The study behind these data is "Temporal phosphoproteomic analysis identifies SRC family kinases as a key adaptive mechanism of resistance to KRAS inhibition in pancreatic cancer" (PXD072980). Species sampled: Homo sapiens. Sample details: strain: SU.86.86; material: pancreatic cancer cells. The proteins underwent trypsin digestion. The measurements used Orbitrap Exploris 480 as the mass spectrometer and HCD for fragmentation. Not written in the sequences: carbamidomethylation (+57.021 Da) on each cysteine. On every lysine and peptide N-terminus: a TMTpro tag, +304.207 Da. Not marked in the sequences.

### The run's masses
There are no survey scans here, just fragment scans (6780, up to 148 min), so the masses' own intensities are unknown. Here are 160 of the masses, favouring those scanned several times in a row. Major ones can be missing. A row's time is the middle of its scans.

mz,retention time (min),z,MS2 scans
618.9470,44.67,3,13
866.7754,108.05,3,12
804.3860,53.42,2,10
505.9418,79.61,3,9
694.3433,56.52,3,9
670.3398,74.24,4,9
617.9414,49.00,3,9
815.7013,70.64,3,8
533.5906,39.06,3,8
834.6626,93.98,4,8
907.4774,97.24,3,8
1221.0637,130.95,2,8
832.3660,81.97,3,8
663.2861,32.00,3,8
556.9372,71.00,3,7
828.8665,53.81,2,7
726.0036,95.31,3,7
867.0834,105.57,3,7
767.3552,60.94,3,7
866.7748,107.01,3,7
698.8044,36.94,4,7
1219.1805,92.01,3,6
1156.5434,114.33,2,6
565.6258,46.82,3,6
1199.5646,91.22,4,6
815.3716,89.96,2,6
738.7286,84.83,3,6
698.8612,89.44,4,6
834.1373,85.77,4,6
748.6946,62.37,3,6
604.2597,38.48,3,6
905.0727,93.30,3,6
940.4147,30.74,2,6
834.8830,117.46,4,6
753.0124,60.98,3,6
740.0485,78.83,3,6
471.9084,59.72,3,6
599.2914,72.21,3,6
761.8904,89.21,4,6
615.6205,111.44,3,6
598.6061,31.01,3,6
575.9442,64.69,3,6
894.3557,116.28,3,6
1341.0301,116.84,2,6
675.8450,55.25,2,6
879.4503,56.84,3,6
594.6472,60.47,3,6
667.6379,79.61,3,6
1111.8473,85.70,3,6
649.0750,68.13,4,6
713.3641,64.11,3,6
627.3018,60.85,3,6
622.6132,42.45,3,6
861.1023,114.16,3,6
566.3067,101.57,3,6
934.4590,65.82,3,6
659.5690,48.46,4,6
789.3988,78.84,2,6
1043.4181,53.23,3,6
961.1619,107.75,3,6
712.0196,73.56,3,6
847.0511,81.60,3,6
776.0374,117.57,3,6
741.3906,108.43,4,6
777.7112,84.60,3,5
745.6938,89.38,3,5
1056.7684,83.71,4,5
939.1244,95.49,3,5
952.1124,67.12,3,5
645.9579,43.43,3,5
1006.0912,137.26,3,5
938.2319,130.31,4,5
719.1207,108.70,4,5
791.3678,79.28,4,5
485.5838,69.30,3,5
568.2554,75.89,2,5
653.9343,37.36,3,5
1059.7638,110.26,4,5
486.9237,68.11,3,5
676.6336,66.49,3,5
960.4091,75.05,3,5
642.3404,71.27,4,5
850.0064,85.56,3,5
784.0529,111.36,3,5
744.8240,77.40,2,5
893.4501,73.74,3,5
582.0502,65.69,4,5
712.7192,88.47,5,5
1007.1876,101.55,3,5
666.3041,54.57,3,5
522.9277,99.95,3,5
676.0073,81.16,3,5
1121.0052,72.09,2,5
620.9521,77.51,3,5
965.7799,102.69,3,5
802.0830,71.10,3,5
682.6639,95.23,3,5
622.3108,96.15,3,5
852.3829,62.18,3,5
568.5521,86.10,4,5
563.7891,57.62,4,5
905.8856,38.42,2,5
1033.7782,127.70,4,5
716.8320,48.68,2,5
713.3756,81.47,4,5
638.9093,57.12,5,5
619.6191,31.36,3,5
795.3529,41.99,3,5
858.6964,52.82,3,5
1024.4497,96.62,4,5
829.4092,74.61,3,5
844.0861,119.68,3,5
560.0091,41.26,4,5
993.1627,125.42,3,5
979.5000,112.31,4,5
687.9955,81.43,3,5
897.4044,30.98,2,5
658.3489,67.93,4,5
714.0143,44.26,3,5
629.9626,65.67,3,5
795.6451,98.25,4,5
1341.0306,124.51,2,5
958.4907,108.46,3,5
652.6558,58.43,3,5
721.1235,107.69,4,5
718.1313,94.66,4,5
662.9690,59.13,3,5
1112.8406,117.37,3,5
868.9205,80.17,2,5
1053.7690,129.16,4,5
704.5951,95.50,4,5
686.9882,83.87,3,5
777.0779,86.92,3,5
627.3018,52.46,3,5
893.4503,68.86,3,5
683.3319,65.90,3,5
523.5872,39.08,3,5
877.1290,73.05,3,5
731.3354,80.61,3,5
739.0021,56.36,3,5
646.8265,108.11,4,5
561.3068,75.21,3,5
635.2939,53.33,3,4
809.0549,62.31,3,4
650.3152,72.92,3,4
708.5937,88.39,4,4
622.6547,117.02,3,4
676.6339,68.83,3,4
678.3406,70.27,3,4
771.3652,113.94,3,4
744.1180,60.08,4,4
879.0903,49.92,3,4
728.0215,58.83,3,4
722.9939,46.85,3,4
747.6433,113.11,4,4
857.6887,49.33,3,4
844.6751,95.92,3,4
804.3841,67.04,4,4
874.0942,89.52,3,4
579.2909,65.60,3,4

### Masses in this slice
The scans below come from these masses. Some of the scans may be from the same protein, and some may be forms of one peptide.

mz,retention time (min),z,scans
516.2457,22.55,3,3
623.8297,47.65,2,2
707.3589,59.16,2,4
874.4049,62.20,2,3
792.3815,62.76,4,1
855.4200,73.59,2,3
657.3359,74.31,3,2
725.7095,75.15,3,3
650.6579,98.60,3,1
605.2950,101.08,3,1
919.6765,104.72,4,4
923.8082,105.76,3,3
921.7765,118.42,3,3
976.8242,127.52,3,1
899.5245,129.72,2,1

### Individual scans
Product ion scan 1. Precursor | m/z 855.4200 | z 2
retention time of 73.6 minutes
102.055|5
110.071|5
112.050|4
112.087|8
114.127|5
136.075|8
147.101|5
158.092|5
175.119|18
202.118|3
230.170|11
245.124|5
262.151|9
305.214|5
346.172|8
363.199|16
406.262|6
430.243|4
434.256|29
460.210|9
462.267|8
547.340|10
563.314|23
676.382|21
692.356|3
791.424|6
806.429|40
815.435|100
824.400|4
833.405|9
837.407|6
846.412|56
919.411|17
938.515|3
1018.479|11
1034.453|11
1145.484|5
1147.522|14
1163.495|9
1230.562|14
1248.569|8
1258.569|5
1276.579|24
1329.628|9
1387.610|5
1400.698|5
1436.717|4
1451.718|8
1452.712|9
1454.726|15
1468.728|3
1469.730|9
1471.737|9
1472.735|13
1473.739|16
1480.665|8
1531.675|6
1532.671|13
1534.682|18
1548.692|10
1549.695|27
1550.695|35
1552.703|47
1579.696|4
Sequence: EIEY(+79.97)VETVTSR
Estimated confidence: high
Ion assignments: y1+ at 175.119, y2+ at 262.151, y3+ at 363.199, y4+ at 462.267, y5+ at 563.314, y6+ at 692.356, y7+ at 791.424, y8+ at 1034.453, y9+ at 1163.495, y10+ at 1276.579, b1+ at 434.256, b2+ at 547.340, b3+ at 676.382, b4+ at 919.411, b5+ at 1018.479, b6+ at 1147.522, b7+ at 1248.569, y1-NH3+ at 158.092, y2-NH3+ at 245.124, y3-NH3+ at 346.172, y9-H2O+ at 1145.484, y10-H2O+ at 1258.569, b7-H2O+ at 1230.562, b8-H2O+ at 1329.628, a1+ at 406.262, precursor-H3PO4++ at 806.429, precursor-H2O++ at 846.412, Imm-E at 102.055, Imm-R-NH3 at 112.087, Imm-Y at 136.075, intact tag at 305.214

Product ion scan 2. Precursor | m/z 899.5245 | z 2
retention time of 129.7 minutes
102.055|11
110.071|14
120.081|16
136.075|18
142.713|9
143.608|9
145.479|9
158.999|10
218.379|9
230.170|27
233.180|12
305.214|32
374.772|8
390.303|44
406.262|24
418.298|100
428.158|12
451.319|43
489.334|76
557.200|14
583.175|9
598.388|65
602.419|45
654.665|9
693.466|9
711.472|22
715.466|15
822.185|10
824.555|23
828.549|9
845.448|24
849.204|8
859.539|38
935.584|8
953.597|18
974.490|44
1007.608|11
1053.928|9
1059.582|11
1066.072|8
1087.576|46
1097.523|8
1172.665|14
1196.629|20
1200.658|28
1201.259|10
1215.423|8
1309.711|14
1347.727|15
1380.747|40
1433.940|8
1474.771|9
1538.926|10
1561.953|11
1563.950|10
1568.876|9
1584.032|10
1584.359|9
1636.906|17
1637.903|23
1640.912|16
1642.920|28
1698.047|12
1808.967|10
Sequence: IAIY(+79.97)ELLFK
Estimated confidence: high
Ion assignments: y1+ at 451.319, y2+ at 598.388, y3+ at 711.472, y4+ at 824.555, y5+ at 953.597, y6+ at 1196.629, y7+ at 1309.711, y8+ at 1380.747, b1+ at 418.298, b2+ at 489.334, b3+ at 602.419, b4+ at 845.448, b5+ at 974.490, b6+ at 1087.576, b7+ at 1200.658, b8+ at 1347.727, y5-H2O+ at 935.584, a1+ at 390.303, a6+ at 1059.582, a7+ at 1172.665, AIY(+79.97) internal at 428.158, AIY(+79.97)E internal at 557.200, Imm-E at 102.055, Imm-F at 120.081, Imm-Y at 136.075, intact tag at 305.214

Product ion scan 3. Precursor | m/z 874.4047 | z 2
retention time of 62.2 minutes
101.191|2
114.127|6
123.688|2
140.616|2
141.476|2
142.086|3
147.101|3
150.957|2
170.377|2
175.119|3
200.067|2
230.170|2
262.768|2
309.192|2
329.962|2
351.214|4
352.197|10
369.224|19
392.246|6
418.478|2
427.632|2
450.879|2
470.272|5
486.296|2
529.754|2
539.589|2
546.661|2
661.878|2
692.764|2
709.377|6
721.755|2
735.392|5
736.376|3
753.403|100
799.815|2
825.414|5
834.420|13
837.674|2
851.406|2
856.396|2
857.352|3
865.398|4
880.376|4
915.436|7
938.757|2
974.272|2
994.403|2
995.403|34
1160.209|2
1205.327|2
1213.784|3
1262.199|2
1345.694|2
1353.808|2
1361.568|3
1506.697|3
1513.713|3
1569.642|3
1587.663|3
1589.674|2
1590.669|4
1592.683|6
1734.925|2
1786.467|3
Sequence: SSSY(+79.97)ADPWTPPR
Estimated confidence: high
Ion assignments: y1+ at 175.119, y3+ at 369.224, y4+ at 470.272, y6+ at 753.403, b1+ at 392.246, b5+ at 880.376, b6+ at 995.403, y3-H2O+ at 351.214, y3-NH3+ at 352.197, y6-H2O+ at 735.392, y6-NH3+ at 736.376, y7-NH3+ at 851.406, b9-H2O+ at 1361.568, precursor-H3PO4++ at 825.414, precursor-H2O++ at 865.398

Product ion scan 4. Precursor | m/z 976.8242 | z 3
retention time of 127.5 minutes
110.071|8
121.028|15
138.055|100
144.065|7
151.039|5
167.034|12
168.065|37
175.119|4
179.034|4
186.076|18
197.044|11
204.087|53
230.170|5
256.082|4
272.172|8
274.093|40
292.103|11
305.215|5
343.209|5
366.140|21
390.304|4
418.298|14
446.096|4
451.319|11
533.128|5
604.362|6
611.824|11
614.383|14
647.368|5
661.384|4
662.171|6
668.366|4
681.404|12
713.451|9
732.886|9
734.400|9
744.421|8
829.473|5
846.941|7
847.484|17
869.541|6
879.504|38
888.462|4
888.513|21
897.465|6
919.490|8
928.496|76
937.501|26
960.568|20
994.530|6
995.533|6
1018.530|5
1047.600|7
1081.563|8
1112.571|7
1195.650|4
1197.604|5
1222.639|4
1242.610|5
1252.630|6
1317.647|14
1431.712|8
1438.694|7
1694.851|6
Sequence: DLNSLISSDY(+79.97)ELLSDPTPGALAPR
Estimated confidence: fairly high
Ion assignments: y1+ at 175.119, y2+ at 272.172, y3+ at 343.209, y7+ at 681.404, y9+ at 879.504, y10+ at 994.530, y11+ at 1081.563, b3+ at 647.368, b4+ at 734.400, b5+ at 847.484, b6+ at 960.568, b7+ at 1047.600, b5-H2O+ at 829.473, intact tag at 305.215, y10+ isotope at 995.533

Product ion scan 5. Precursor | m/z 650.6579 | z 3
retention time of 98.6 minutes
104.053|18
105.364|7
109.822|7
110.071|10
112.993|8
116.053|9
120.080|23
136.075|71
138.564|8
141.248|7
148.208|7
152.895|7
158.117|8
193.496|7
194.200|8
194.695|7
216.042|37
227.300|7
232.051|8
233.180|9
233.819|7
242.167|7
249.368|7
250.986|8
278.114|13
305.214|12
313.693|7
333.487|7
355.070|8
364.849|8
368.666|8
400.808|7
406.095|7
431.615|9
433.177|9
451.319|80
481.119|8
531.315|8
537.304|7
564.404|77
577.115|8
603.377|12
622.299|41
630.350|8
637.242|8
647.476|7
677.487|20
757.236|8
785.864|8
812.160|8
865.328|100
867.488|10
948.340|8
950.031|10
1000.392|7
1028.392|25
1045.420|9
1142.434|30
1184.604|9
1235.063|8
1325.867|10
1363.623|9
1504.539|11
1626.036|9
Sequence: DSDY(+79.97)YNMLLK
Estimated confidence: high
Ion assignments: y1+ at 451.319, y2+ at 564.404, y3+ at 677.487, b3+ at 622.299, b4+ at 865.328, b5+ at 1028.392, b6+ at 1142.434, a5+ at 1000.392, YN internal at 278.114, Imm-M at 104.053, Imm-Y at 136.075, Imm-Y(ph) at 216.042, intact tag at 305.214

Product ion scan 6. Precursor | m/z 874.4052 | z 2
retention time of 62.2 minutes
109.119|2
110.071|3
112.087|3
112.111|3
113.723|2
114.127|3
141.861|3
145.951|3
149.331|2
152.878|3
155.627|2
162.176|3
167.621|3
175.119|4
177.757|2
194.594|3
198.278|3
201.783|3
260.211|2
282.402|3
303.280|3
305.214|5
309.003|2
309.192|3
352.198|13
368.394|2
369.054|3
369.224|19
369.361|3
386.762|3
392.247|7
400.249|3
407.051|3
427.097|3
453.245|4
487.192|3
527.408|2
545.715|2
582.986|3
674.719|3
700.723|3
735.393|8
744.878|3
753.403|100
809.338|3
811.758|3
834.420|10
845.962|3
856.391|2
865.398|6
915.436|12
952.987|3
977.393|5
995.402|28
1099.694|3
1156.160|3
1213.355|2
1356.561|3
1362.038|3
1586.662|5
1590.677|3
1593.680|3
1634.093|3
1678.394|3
Same precursor as scan 3 and at about the same time. Shared peaks include that scan's b1+, b6+, y1+, y3+ and y6+.
Sequence: SSSY(+79.97)ADPWTPPR
Estimated confidence: fairly high
Ion assignments: y1+ at 175.119, y3+ at 369.224, y6+ at 753.403, y11+ at 1356.561, b1+ at 392.247, b4+ at 809.338, b6+ at 995.402, y3-NH3+ at 352.198, y4-NH3+ at 453.245, y6-H2O+ at 735.393, b6-H2O+ at 977.393, precursor-H2O++ at 865.398, Imm-R-NH3 at 112.087, intact tag at 305.214

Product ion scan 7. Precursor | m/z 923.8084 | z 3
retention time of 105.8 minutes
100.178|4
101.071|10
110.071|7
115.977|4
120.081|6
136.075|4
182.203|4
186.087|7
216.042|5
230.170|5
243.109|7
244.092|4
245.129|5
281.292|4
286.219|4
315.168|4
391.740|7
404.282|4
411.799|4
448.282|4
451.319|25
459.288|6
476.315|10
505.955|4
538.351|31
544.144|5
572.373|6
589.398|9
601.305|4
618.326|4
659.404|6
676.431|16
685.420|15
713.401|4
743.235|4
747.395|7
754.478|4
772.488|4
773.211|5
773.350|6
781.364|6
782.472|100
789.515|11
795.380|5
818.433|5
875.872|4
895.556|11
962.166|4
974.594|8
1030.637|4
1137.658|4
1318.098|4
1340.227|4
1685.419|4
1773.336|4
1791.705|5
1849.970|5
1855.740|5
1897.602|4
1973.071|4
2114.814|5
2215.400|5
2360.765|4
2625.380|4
Sequence: unassigned

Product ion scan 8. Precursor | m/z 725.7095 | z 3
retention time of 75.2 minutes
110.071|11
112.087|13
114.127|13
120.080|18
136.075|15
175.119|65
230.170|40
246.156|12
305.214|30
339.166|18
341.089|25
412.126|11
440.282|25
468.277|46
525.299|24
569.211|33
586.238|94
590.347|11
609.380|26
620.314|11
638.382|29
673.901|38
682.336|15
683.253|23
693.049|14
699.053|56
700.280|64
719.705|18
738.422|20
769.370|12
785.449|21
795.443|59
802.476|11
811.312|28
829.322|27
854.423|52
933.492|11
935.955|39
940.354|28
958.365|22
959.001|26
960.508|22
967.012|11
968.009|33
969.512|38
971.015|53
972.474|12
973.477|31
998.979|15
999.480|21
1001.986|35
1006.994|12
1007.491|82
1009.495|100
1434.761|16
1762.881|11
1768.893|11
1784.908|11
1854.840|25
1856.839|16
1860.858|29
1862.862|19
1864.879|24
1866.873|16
Sequence: YGLFKEENPY(+79.97)AR
Estimated confidence: high
Ion assignments: y1+ at 175.119, y2+ at 246.156, y4+ at 586.238, y5+ at 700.280, y6+ at 829.322, y7+ at 958.365, y9++ at 769.370, y11++ at 854.423, b1+ at 468.277, b2+ at 525.299, b3+ at 638.382, b4+ at 785.449, b5++ at 609.380, b6++ at 673.901, b7++ at 738.422, b8++ at 795.443, y4-NH3+ at 569.211, y5-NH3+ at 683.253, y6-H2O+ at 811.312, y7-H2O+ at 940.354, a1+ at 440.282, precursor-H3PO4+++ at 693.049, precursor-H2O+++ at 719.705, PY(+79.97) internal at 341.089, PY(+79.97)A internal at 412.126, Imm-R-NH3 at 112.087, Imm-F at 120.080, Imm-Y at 136.075, intact tag at 305.214

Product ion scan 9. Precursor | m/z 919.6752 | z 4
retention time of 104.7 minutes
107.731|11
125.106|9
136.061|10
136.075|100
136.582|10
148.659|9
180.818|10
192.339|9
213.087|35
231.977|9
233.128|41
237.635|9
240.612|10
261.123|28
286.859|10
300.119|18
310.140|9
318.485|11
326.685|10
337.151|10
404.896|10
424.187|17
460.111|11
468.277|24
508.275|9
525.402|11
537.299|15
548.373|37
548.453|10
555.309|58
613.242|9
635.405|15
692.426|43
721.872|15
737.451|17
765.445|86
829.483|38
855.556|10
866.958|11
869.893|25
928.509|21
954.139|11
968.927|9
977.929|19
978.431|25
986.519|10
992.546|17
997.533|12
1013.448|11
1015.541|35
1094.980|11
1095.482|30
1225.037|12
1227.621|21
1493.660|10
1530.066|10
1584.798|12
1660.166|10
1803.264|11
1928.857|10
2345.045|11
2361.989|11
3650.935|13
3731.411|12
Sequence: YSPIYSPDPYYASESEY(+79.97)WTYHGSPK
Estimated confidence: fairly high
Competing matches: YSPIYSPDPYYASES(+79.97)EYWTYHGSPK [very low]
Ion assignments, taking the likeliest candidate: y2+ at 548.373, y3+ at 635.405, y4+ at 692.426, y5+ at 829.483, y6+ at 992.546, y11++ at 869.893, y13++ at 977.929, y14++ at 1013.448, y15++ at 1094.980, y17++ at 1225.037, b1+ at 468.277, b2+ at 555.309, b4+ at 765.445, b5+ at 928.509, b6+ at 1015.541, b8+ at 1227.621, y13-H2O++ at 968.927, b2-H2O+ at 537.299, b6-H2O+ at 997.533, a4+ at 737.451, PD internal at 213.087, PY-CO internal at 233.128, PY internal at 261.123, SPD internal at 300.119, PDP internal at 310.140, PYY internal at 424.187, SEY(+79.97) internal at 460.111, Imm-Y at 136.075, y13++ isotope at 978.431

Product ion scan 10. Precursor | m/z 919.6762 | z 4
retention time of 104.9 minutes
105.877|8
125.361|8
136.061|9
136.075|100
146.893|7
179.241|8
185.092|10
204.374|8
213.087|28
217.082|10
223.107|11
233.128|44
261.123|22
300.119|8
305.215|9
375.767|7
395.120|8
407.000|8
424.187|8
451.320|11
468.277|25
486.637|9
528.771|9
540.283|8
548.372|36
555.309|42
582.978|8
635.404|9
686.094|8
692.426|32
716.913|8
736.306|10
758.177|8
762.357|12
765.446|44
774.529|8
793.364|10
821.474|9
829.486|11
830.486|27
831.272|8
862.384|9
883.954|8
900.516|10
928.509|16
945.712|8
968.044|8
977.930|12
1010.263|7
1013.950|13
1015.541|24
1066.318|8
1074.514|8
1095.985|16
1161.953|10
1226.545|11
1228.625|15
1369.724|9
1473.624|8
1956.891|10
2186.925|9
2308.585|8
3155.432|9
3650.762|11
Same precursor as scan 9 and at about the same time. A modification may sit on another residue here, which would move the fragments between the two sites. Shared peaks include that scan's b4+, b5+, b6+, y2+, y3+, y4+, y5+ and y13++.
Sequence: YSPIYSPDPYYASESEYWTY(+79.97)HGSPK
Estimated confidence: low
Competing matches: YSPIYSPDPYYASESEY(+79.97)WTYHGSPK [very low]
Ion assignments, taking the likeliest candidate: y1+ at 451.320, y2+ at 548.372, y3+ at 635.404, y4+ at 692.426, y5+ at 829.486, y13++ at 977.930, b1+ at 468.277, b2+ at 555.309, b4+ at 765.446, b5+ at 928.509, b6+ at 1015.541, a5+ at 900.516, SPD internal at 300.119, PYY internal at 424.187, Imm-Y at 136.075, intact tag at 305.215

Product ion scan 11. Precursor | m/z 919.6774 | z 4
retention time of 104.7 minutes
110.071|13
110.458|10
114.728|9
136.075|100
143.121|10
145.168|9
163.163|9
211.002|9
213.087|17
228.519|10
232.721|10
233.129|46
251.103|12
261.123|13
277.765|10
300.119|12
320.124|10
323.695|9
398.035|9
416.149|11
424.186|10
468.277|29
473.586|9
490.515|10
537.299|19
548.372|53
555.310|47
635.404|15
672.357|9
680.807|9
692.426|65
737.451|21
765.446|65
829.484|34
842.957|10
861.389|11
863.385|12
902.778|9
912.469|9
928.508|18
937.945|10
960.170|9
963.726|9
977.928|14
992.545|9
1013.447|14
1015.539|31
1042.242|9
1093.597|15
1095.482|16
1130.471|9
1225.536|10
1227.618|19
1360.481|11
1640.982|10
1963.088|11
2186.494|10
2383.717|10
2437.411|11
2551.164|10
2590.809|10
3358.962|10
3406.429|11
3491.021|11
Same precursor as scan 9 and at about the same time. Recurring here: scan 9's b8+, y2+, y3+, y4+, y5+, y6+, y13++ and y14++.
Sequence: YSPIYSPDPYYASESEY(+79.97)WTYHGSPK
Estimated confidence: fairly high
Competing matches: YSPIYSPDPYYASES(+79.97)EYWTYHGSPK [very low]
Ion assignments, taking the likeliest candidate: y2+ at 548.372, y3+ at 635.404, y4+ at 692.426, y5+ at 829.484, y6+ at 992.545, y7+ at 1093.597, y13++ at 977.928, y14++ at 1013.447, b1+ at 468.277, b2+ at 555.310, b4+ at 765.446, b5+ at 928.508, b6+ at 1015.539, b8+ at 1227.618, b2-H2O+ at 537.299, a4+ at 737.451, PD internal at 213.087, PY-CO internal at 233.129, YS internal at 251.103, PY internal at 261.123, SPD internal at 300.119, PYY internal at 424.186, Imm-H at 110.071, Imm-Y at 136.075

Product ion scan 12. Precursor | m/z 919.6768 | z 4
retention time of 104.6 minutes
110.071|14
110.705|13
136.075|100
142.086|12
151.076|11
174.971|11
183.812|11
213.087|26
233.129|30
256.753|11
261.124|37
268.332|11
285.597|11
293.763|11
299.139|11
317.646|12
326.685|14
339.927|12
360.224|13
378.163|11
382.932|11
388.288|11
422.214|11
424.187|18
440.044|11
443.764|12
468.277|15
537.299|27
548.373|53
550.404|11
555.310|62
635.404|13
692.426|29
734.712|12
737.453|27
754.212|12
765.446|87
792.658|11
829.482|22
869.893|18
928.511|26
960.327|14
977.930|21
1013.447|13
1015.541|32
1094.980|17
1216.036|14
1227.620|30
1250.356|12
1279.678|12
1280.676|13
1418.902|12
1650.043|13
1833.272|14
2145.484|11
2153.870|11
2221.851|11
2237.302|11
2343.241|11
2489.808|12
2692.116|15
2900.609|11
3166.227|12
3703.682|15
Same precursor as scan 11 and at about the same time. Recurring here: scan 11's b6+, b8+, y2+, y3+, y4+, y5+, y13++ and y14++.
Sequence: YSPIYSPDPYYASESEY(+79.97)WTYHGSPK
Estimated confidence: fairly high
Competing matches: YSPIYSPDPYYASESEYWTY(+79.97)HGSPK [very low]
Ion assignments, taking the likeliest candidate: y2+ at 548.373, y3+ at 635.404, y4+ at 692.426, y5+ at 829.482, y8+ at 1279.678, y11++ at 869.893, y13++ at 977.930, y14++ at 1013.447, y15++ at 1094.980, b1+ at 468.277, b2+ at 555.310, b4+ at 765.446, b5+ at 928.511, b6+ at 1015.541, b8+ at 1227.620, y17-H2O++ at 1216.036, b2-H2O+ at 537.299, a4+ at 737.453, PD internal at 213.087, PY-CO internal at 233.129, PY internal at 261.124, PYY internal at 424.187, Imm-H at 110.071, Imm-Y at 136.075, y8+ isotope at 1280.676

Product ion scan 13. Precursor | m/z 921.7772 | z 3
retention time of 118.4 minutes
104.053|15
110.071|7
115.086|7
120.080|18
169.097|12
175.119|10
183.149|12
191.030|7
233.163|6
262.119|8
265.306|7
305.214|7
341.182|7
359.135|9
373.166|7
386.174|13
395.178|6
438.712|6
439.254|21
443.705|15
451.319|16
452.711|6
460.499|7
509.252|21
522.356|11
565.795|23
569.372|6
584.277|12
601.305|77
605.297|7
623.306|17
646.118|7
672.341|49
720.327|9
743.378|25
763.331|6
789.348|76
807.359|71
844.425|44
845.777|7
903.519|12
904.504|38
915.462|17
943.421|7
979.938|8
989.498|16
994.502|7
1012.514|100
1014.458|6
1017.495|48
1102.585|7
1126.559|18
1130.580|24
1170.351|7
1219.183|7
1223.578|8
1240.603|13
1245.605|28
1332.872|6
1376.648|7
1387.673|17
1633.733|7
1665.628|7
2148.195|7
Sequence: AY(+79.97)TSPLIDMFNNPATAAPNSQR
Estimated confidence: high
Ion assignments: y1+ at 175.119, y5+ at 601.305, y6+ at 672.341, y7+ at 743.378, y8+ at 844.425, y9+ at 915.462, y10+ at 1012.514, y11+ at 1126.559, y12+ at 1240.603, y13+ at 1387.673, y15+ at 1633.733, b3+ at 720.327, b4+ at 807.359, b6+ at 1017.495, b7+ at 1130.580, b8+ at 1245.605, b9+ at 1376.648, y5-NH3+ at 584.277, y10-H2O+ at 994.502, y12-NH3+ at 1223.578, b4-H2O+ at 789.348, a6+ at 989.498, a7+ at 1102.585, PA internal at 169.097, FN internal at 262.119, PATA internal at 341.182, PLID internal at 439.254, Imm-M at 104.053, Imm-F at 120.080, intact tag at 305.214

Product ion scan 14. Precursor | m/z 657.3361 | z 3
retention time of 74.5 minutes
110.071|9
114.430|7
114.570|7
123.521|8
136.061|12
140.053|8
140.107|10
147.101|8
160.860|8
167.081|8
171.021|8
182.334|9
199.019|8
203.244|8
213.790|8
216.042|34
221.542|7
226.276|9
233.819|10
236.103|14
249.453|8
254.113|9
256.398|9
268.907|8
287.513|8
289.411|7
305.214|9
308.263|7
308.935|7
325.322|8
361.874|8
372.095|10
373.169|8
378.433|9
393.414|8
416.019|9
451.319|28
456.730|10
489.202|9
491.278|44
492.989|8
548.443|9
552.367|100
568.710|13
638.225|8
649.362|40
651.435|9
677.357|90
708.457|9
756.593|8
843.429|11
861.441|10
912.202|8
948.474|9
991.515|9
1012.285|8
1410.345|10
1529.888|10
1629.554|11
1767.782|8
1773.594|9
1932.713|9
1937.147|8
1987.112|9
Sequence: EGWPSSAY(+79.97)GVTK
Estimated confidence: high
Ion assignments: y1+ at 451.319, y2+ at 552.367, y3+ at 651.435, y4+ at 708.457, b2+ at 491.278, b3+ at 677.357, b5+ at 861.441, b6+ at 948.474, b5-H2O+ at 843.429, a3+ at 649.362, AY(+79.97)G internal at 372.095, Imm-Y(ph) at 216.042, intact tag at 305.214

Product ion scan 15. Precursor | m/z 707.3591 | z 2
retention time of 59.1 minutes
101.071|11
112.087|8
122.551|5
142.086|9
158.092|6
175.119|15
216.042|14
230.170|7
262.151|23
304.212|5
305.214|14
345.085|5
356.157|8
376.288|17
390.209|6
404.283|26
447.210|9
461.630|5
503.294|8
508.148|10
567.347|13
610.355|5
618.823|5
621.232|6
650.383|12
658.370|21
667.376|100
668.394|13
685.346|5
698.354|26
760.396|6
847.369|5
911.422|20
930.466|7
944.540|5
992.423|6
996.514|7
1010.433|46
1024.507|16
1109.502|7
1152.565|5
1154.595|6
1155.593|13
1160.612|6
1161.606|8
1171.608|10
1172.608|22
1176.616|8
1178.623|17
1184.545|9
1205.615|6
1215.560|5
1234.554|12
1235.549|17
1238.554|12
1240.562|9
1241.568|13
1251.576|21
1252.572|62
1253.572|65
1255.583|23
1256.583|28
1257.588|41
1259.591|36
Sequence: VYTY(+79.97)IQSR
Estimated confidence: high
Ion assignments: y1+ at 175.119, y2+ at 262.151, y3+ at 390.209, y4+ at 503.294, y6+ at 847.369, y7+ at 1010.433, b1+ at 404.283, b2+ at 567.347, b3+ at 668.394, b4+ at 911.422, b5+ at 1024.507, b6+ at 1152.565, y1-NH3+ at 158.092, y7-H2O+ at 992.423, b3-H2O+ at 650.383, a1+ at 376.288, a5+ at 996.514, precursor-H3PO4++ at 658.370, precursor-H2O++ at 698.354, YTY(+79.97) internal at 508.148, YTY(+79.97)I internal at 621.232, Imm-Q at 101.071, Imm-R-NH3 at 112.087, Imm-Y(ph) at 216.042, intact tag at 305.214

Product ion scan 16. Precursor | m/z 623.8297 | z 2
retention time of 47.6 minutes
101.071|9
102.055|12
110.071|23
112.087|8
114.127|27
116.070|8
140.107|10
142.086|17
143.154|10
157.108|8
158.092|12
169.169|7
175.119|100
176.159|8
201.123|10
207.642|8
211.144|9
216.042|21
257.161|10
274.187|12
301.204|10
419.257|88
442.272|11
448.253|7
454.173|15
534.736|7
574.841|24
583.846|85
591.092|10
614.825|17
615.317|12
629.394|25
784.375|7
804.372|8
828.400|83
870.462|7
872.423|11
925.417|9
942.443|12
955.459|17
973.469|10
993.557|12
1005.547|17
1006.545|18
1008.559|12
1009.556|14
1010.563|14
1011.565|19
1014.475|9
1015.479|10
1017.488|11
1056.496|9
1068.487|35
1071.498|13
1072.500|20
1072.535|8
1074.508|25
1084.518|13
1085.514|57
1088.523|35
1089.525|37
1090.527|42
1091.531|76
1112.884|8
Sequence: NPIY(+79.97)TVR
Estimated confidence: high
Ion assignments: y1+ at 175.119, y2+ at 274.187, y6+ at 828.400, b1+ at 419.257, b3+ at 629.394, b4+ at 872.423, b5+ at 973.469, b6+ at 1072.535, y1-H2O+ at 157.108, y1-NH3+ at 158.092, y2-NH3+ at 257.161, b5-H2O+ at 955.459, precursor-H3PO4++ at 574.841, precursor-H2O++ at 614.825, precursor-NH3++ at 615.317, PIY(+79.97) internal at 454.173, Imm-R-NH3 at 112.087, Imm-Y(ph) at 216.042

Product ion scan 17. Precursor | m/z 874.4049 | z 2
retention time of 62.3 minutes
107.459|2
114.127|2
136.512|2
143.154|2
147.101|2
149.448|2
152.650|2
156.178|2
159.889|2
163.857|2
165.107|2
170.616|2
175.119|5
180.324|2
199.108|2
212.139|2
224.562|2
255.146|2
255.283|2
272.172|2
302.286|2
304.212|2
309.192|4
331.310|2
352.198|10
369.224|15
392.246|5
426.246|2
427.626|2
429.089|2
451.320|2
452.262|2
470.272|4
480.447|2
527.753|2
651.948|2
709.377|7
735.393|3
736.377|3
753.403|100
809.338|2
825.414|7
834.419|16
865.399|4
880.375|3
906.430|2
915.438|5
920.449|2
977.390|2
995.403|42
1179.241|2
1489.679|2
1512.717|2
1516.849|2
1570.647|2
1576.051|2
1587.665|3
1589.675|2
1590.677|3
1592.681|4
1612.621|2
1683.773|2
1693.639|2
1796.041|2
The same precursor as scan 3 and at about the same time. Shared peaks include that scan's b1+, b5+, b6+, y1+, y3+, y4+ and y6+.
Sequence: SSSY(+79.97)ADPWTPPR
Estimated confidence: high
Ion assignments: y1+ at 175.119, y2+ at 272.172, y3+ at 369.224, y4+ at 470.272, y6+ at 753.403, b1+ at 392.246, b4+ at 809.338, b5+ at 880.375, b6+ at 995.403, y2-NH3+ at 255.146, y3-NH3+ at 352.198, y4-H2O+ at 452.262, y6-H2O+ at 735.393, y6-NH3+ at 736.377, b6-H2O+ at 977.390, precursor-H3PO4++ at 825.414, precursor-H2O++ at 865.399, TP internal at 199.108

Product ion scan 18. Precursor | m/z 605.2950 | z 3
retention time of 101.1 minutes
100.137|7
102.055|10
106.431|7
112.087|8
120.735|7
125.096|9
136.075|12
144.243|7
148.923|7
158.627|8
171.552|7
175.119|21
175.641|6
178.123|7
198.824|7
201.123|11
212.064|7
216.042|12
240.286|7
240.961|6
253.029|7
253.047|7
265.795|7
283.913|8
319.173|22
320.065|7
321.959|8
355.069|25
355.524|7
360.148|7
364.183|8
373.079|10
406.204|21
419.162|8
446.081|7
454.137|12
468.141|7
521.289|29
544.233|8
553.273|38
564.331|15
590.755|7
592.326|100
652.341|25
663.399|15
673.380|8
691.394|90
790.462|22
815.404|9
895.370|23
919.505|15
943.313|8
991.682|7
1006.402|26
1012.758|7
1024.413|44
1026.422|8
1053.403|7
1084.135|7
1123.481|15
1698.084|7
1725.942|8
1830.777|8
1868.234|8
Sequence: SEAVVEY(+79.97)VFSGSR
Estimated confidence: high
Ion assignments: y1+ at 175.119, y3+ at 319.173, y4+ at 406.204, y5+ at 553.273, y6+ at 652.341, y7+ at 895.370, y8+ at 1024.413, y9+ at 1123.481, b2+ at 521.289, b3+ at 592.326, b4+ at 691.394, b5+ at 790.462, b6+ at 919.505, y8-H2O+ at 1006.402, b4-H2O+ at 673.380, a3+ at 564.331, a4+ at 663.399, EY(+79.97)-H2O internal at 355.069, EY(+79.97) internal at 373.079, Imm-E at 102.055, Imm-R-NH3 at 112.087, Imm-Y at 136.075, Imm-Y(ph) at 216.042

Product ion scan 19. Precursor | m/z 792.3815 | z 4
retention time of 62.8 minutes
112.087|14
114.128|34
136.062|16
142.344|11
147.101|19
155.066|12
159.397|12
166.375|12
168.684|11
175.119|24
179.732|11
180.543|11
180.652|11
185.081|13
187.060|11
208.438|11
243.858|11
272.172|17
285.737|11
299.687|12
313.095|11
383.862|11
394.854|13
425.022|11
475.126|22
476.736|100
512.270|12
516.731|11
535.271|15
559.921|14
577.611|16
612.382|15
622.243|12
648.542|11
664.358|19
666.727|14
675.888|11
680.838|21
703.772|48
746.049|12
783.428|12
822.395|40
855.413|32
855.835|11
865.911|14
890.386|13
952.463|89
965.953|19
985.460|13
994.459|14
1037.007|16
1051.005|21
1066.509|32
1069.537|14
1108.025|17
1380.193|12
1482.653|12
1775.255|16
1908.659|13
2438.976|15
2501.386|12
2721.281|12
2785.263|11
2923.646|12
Sequence: TGSGGPGNHPHGPDASAEGLNPY(+79.97)GLVAPR
Estimated confidence: fairly high
Ion assignments: y1+ at 175.119, y2+ at 272.172, y6+ at 612.382, y7+ at 855.413, y8+ at 952.463, y8++ at 476.736, y9+ at 1066.509, b5+ at 664.358, b9+ at 1069.537, b9++ at 535.271, b12++ at 680.838, b15++ at 822.395, b16++ at 865.911, b16+++ at 577.611, b18++ at 965.953, b19++ at 994.459, b20++ at 1051.005, b21++ at 1108.025, b19-H2O++ at 985.460, Imm-R-NH3 at 112.087

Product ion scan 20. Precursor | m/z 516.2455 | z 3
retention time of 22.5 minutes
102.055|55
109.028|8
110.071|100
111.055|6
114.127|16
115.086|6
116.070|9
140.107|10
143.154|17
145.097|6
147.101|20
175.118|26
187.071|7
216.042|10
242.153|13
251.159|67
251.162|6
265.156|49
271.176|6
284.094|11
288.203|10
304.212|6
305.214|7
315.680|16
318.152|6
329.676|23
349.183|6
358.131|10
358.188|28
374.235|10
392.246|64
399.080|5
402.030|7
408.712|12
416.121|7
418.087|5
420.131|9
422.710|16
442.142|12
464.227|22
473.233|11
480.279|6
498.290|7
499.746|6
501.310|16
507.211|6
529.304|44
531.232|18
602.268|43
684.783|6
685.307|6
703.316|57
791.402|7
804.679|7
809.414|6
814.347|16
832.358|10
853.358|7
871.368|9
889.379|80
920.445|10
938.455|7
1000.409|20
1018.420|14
Sequence: SHEGETAY(+79.97)IR
Estimated confidence: high
Ion assignments: y1+ at 175.118, y2+ at 288.203, y3+ at 531.232, y4+ at 602.268, y5+ at 703.316, y6+ at 832.358, y7+ at 889.379, y8+ at 1018.420, b1+ at 392.246, b2+ at 529.304, b2++ at 265.156, b3++ at 329.676, b4++ at 358.188, b5++ at 422.710, b6++ at 473.233, y2-NH3+ at 271.176, y5-H2O+ at 685.307, y6-H2O+ at 814.347, y7-H2O+ at 871.368, y8-H2O+ at 1000.409, b4-H2O++ at 349.183, b6-H2O++ at 464.227, b7-H2O++ at 499.746, a2+ at 501.310, EG internal at 187.071, TAY(+79.97) internal at 416.121, Imm-E at 102.055, Imm-H at 110.071, Imm-Y(ph) at 216.042, intact tag at 305.214

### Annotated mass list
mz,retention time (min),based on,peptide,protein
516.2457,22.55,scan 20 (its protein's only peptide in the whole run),SHEGETAY(+79.97)IR,SRSF1 (rests on one peptide)
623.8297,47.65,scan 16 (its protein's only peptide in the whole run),NPIY(+79.97)TVR,DLG5 (rests on one peptide)
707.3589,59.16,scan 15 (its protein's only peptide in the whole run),VYTY(+79.97)IQSR,DYRK2 (or a close relative) (rests on one peptide)
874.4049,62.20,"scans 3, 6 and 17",SSSY(+79.97)ADPWTPPR,ABLIM3 (or a close relative)
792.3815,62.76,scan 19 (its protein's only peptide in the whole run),TGSGGPGNHPHGPDASAEGLNPY(+79.97)GLVAPR,FERMT3 (rests on one peptide)
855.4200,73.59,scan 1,EIEY(+79.97)VETVTSR,BAIAP2L1
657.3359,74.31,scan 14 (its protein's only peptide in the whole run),EGWPSSAY(+79.97)GVTK,CBR1 (rests on one peptide)
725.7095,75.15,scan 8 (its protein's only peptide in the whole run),YGLFKEENPY(+79.97)AR,PTTG1IP (rests on one peptide)
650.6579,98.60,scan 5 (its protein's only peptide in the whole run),DSDY(+79.97)YNMLLK,AP2B1 (rests on one peptide)
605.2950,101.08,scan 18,SEAVVEY(+79.97)VFSGSR,SND1
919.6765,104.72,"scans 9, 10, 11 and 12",YSPIYSPDPYYASESEY(+79.97)WTYHGSPK (site uncertain),ABLIM3 (or a close relative)
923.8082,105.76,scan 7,unknown,-
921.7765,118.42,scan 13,AY(+79.97)TSPLIDMFNNPATAAPNSQR,BAIAP2L1
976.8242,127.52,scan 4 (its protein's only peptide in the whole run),DLNSLISSDY(+79.97)ELLSDPTPGALAPR,JAK3 (rests on one peptide)
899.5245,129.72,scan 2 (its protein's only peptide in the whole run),IAIY(+79.97)ELLFK,RPS10 (rests on one peptide)

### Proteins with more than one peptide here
- Scans 1 and 13: 2 peptides of BAR/IMD domain-containing adapter protein 2-like 1 (BAIAP2L1, Q9UHR4). These scans cover residues 160-170 and 292-313 of its 511 residues.
- Scans 3, 6, 9, 10, 11, 12 and 17: 2 peptides of Isoform 2 of Actin-binding LIM protein 3 (ABLIM3, O94929-2). These scans cover residues 360-384 and 424-435 of its 544 residues. Each could also come from a close relative.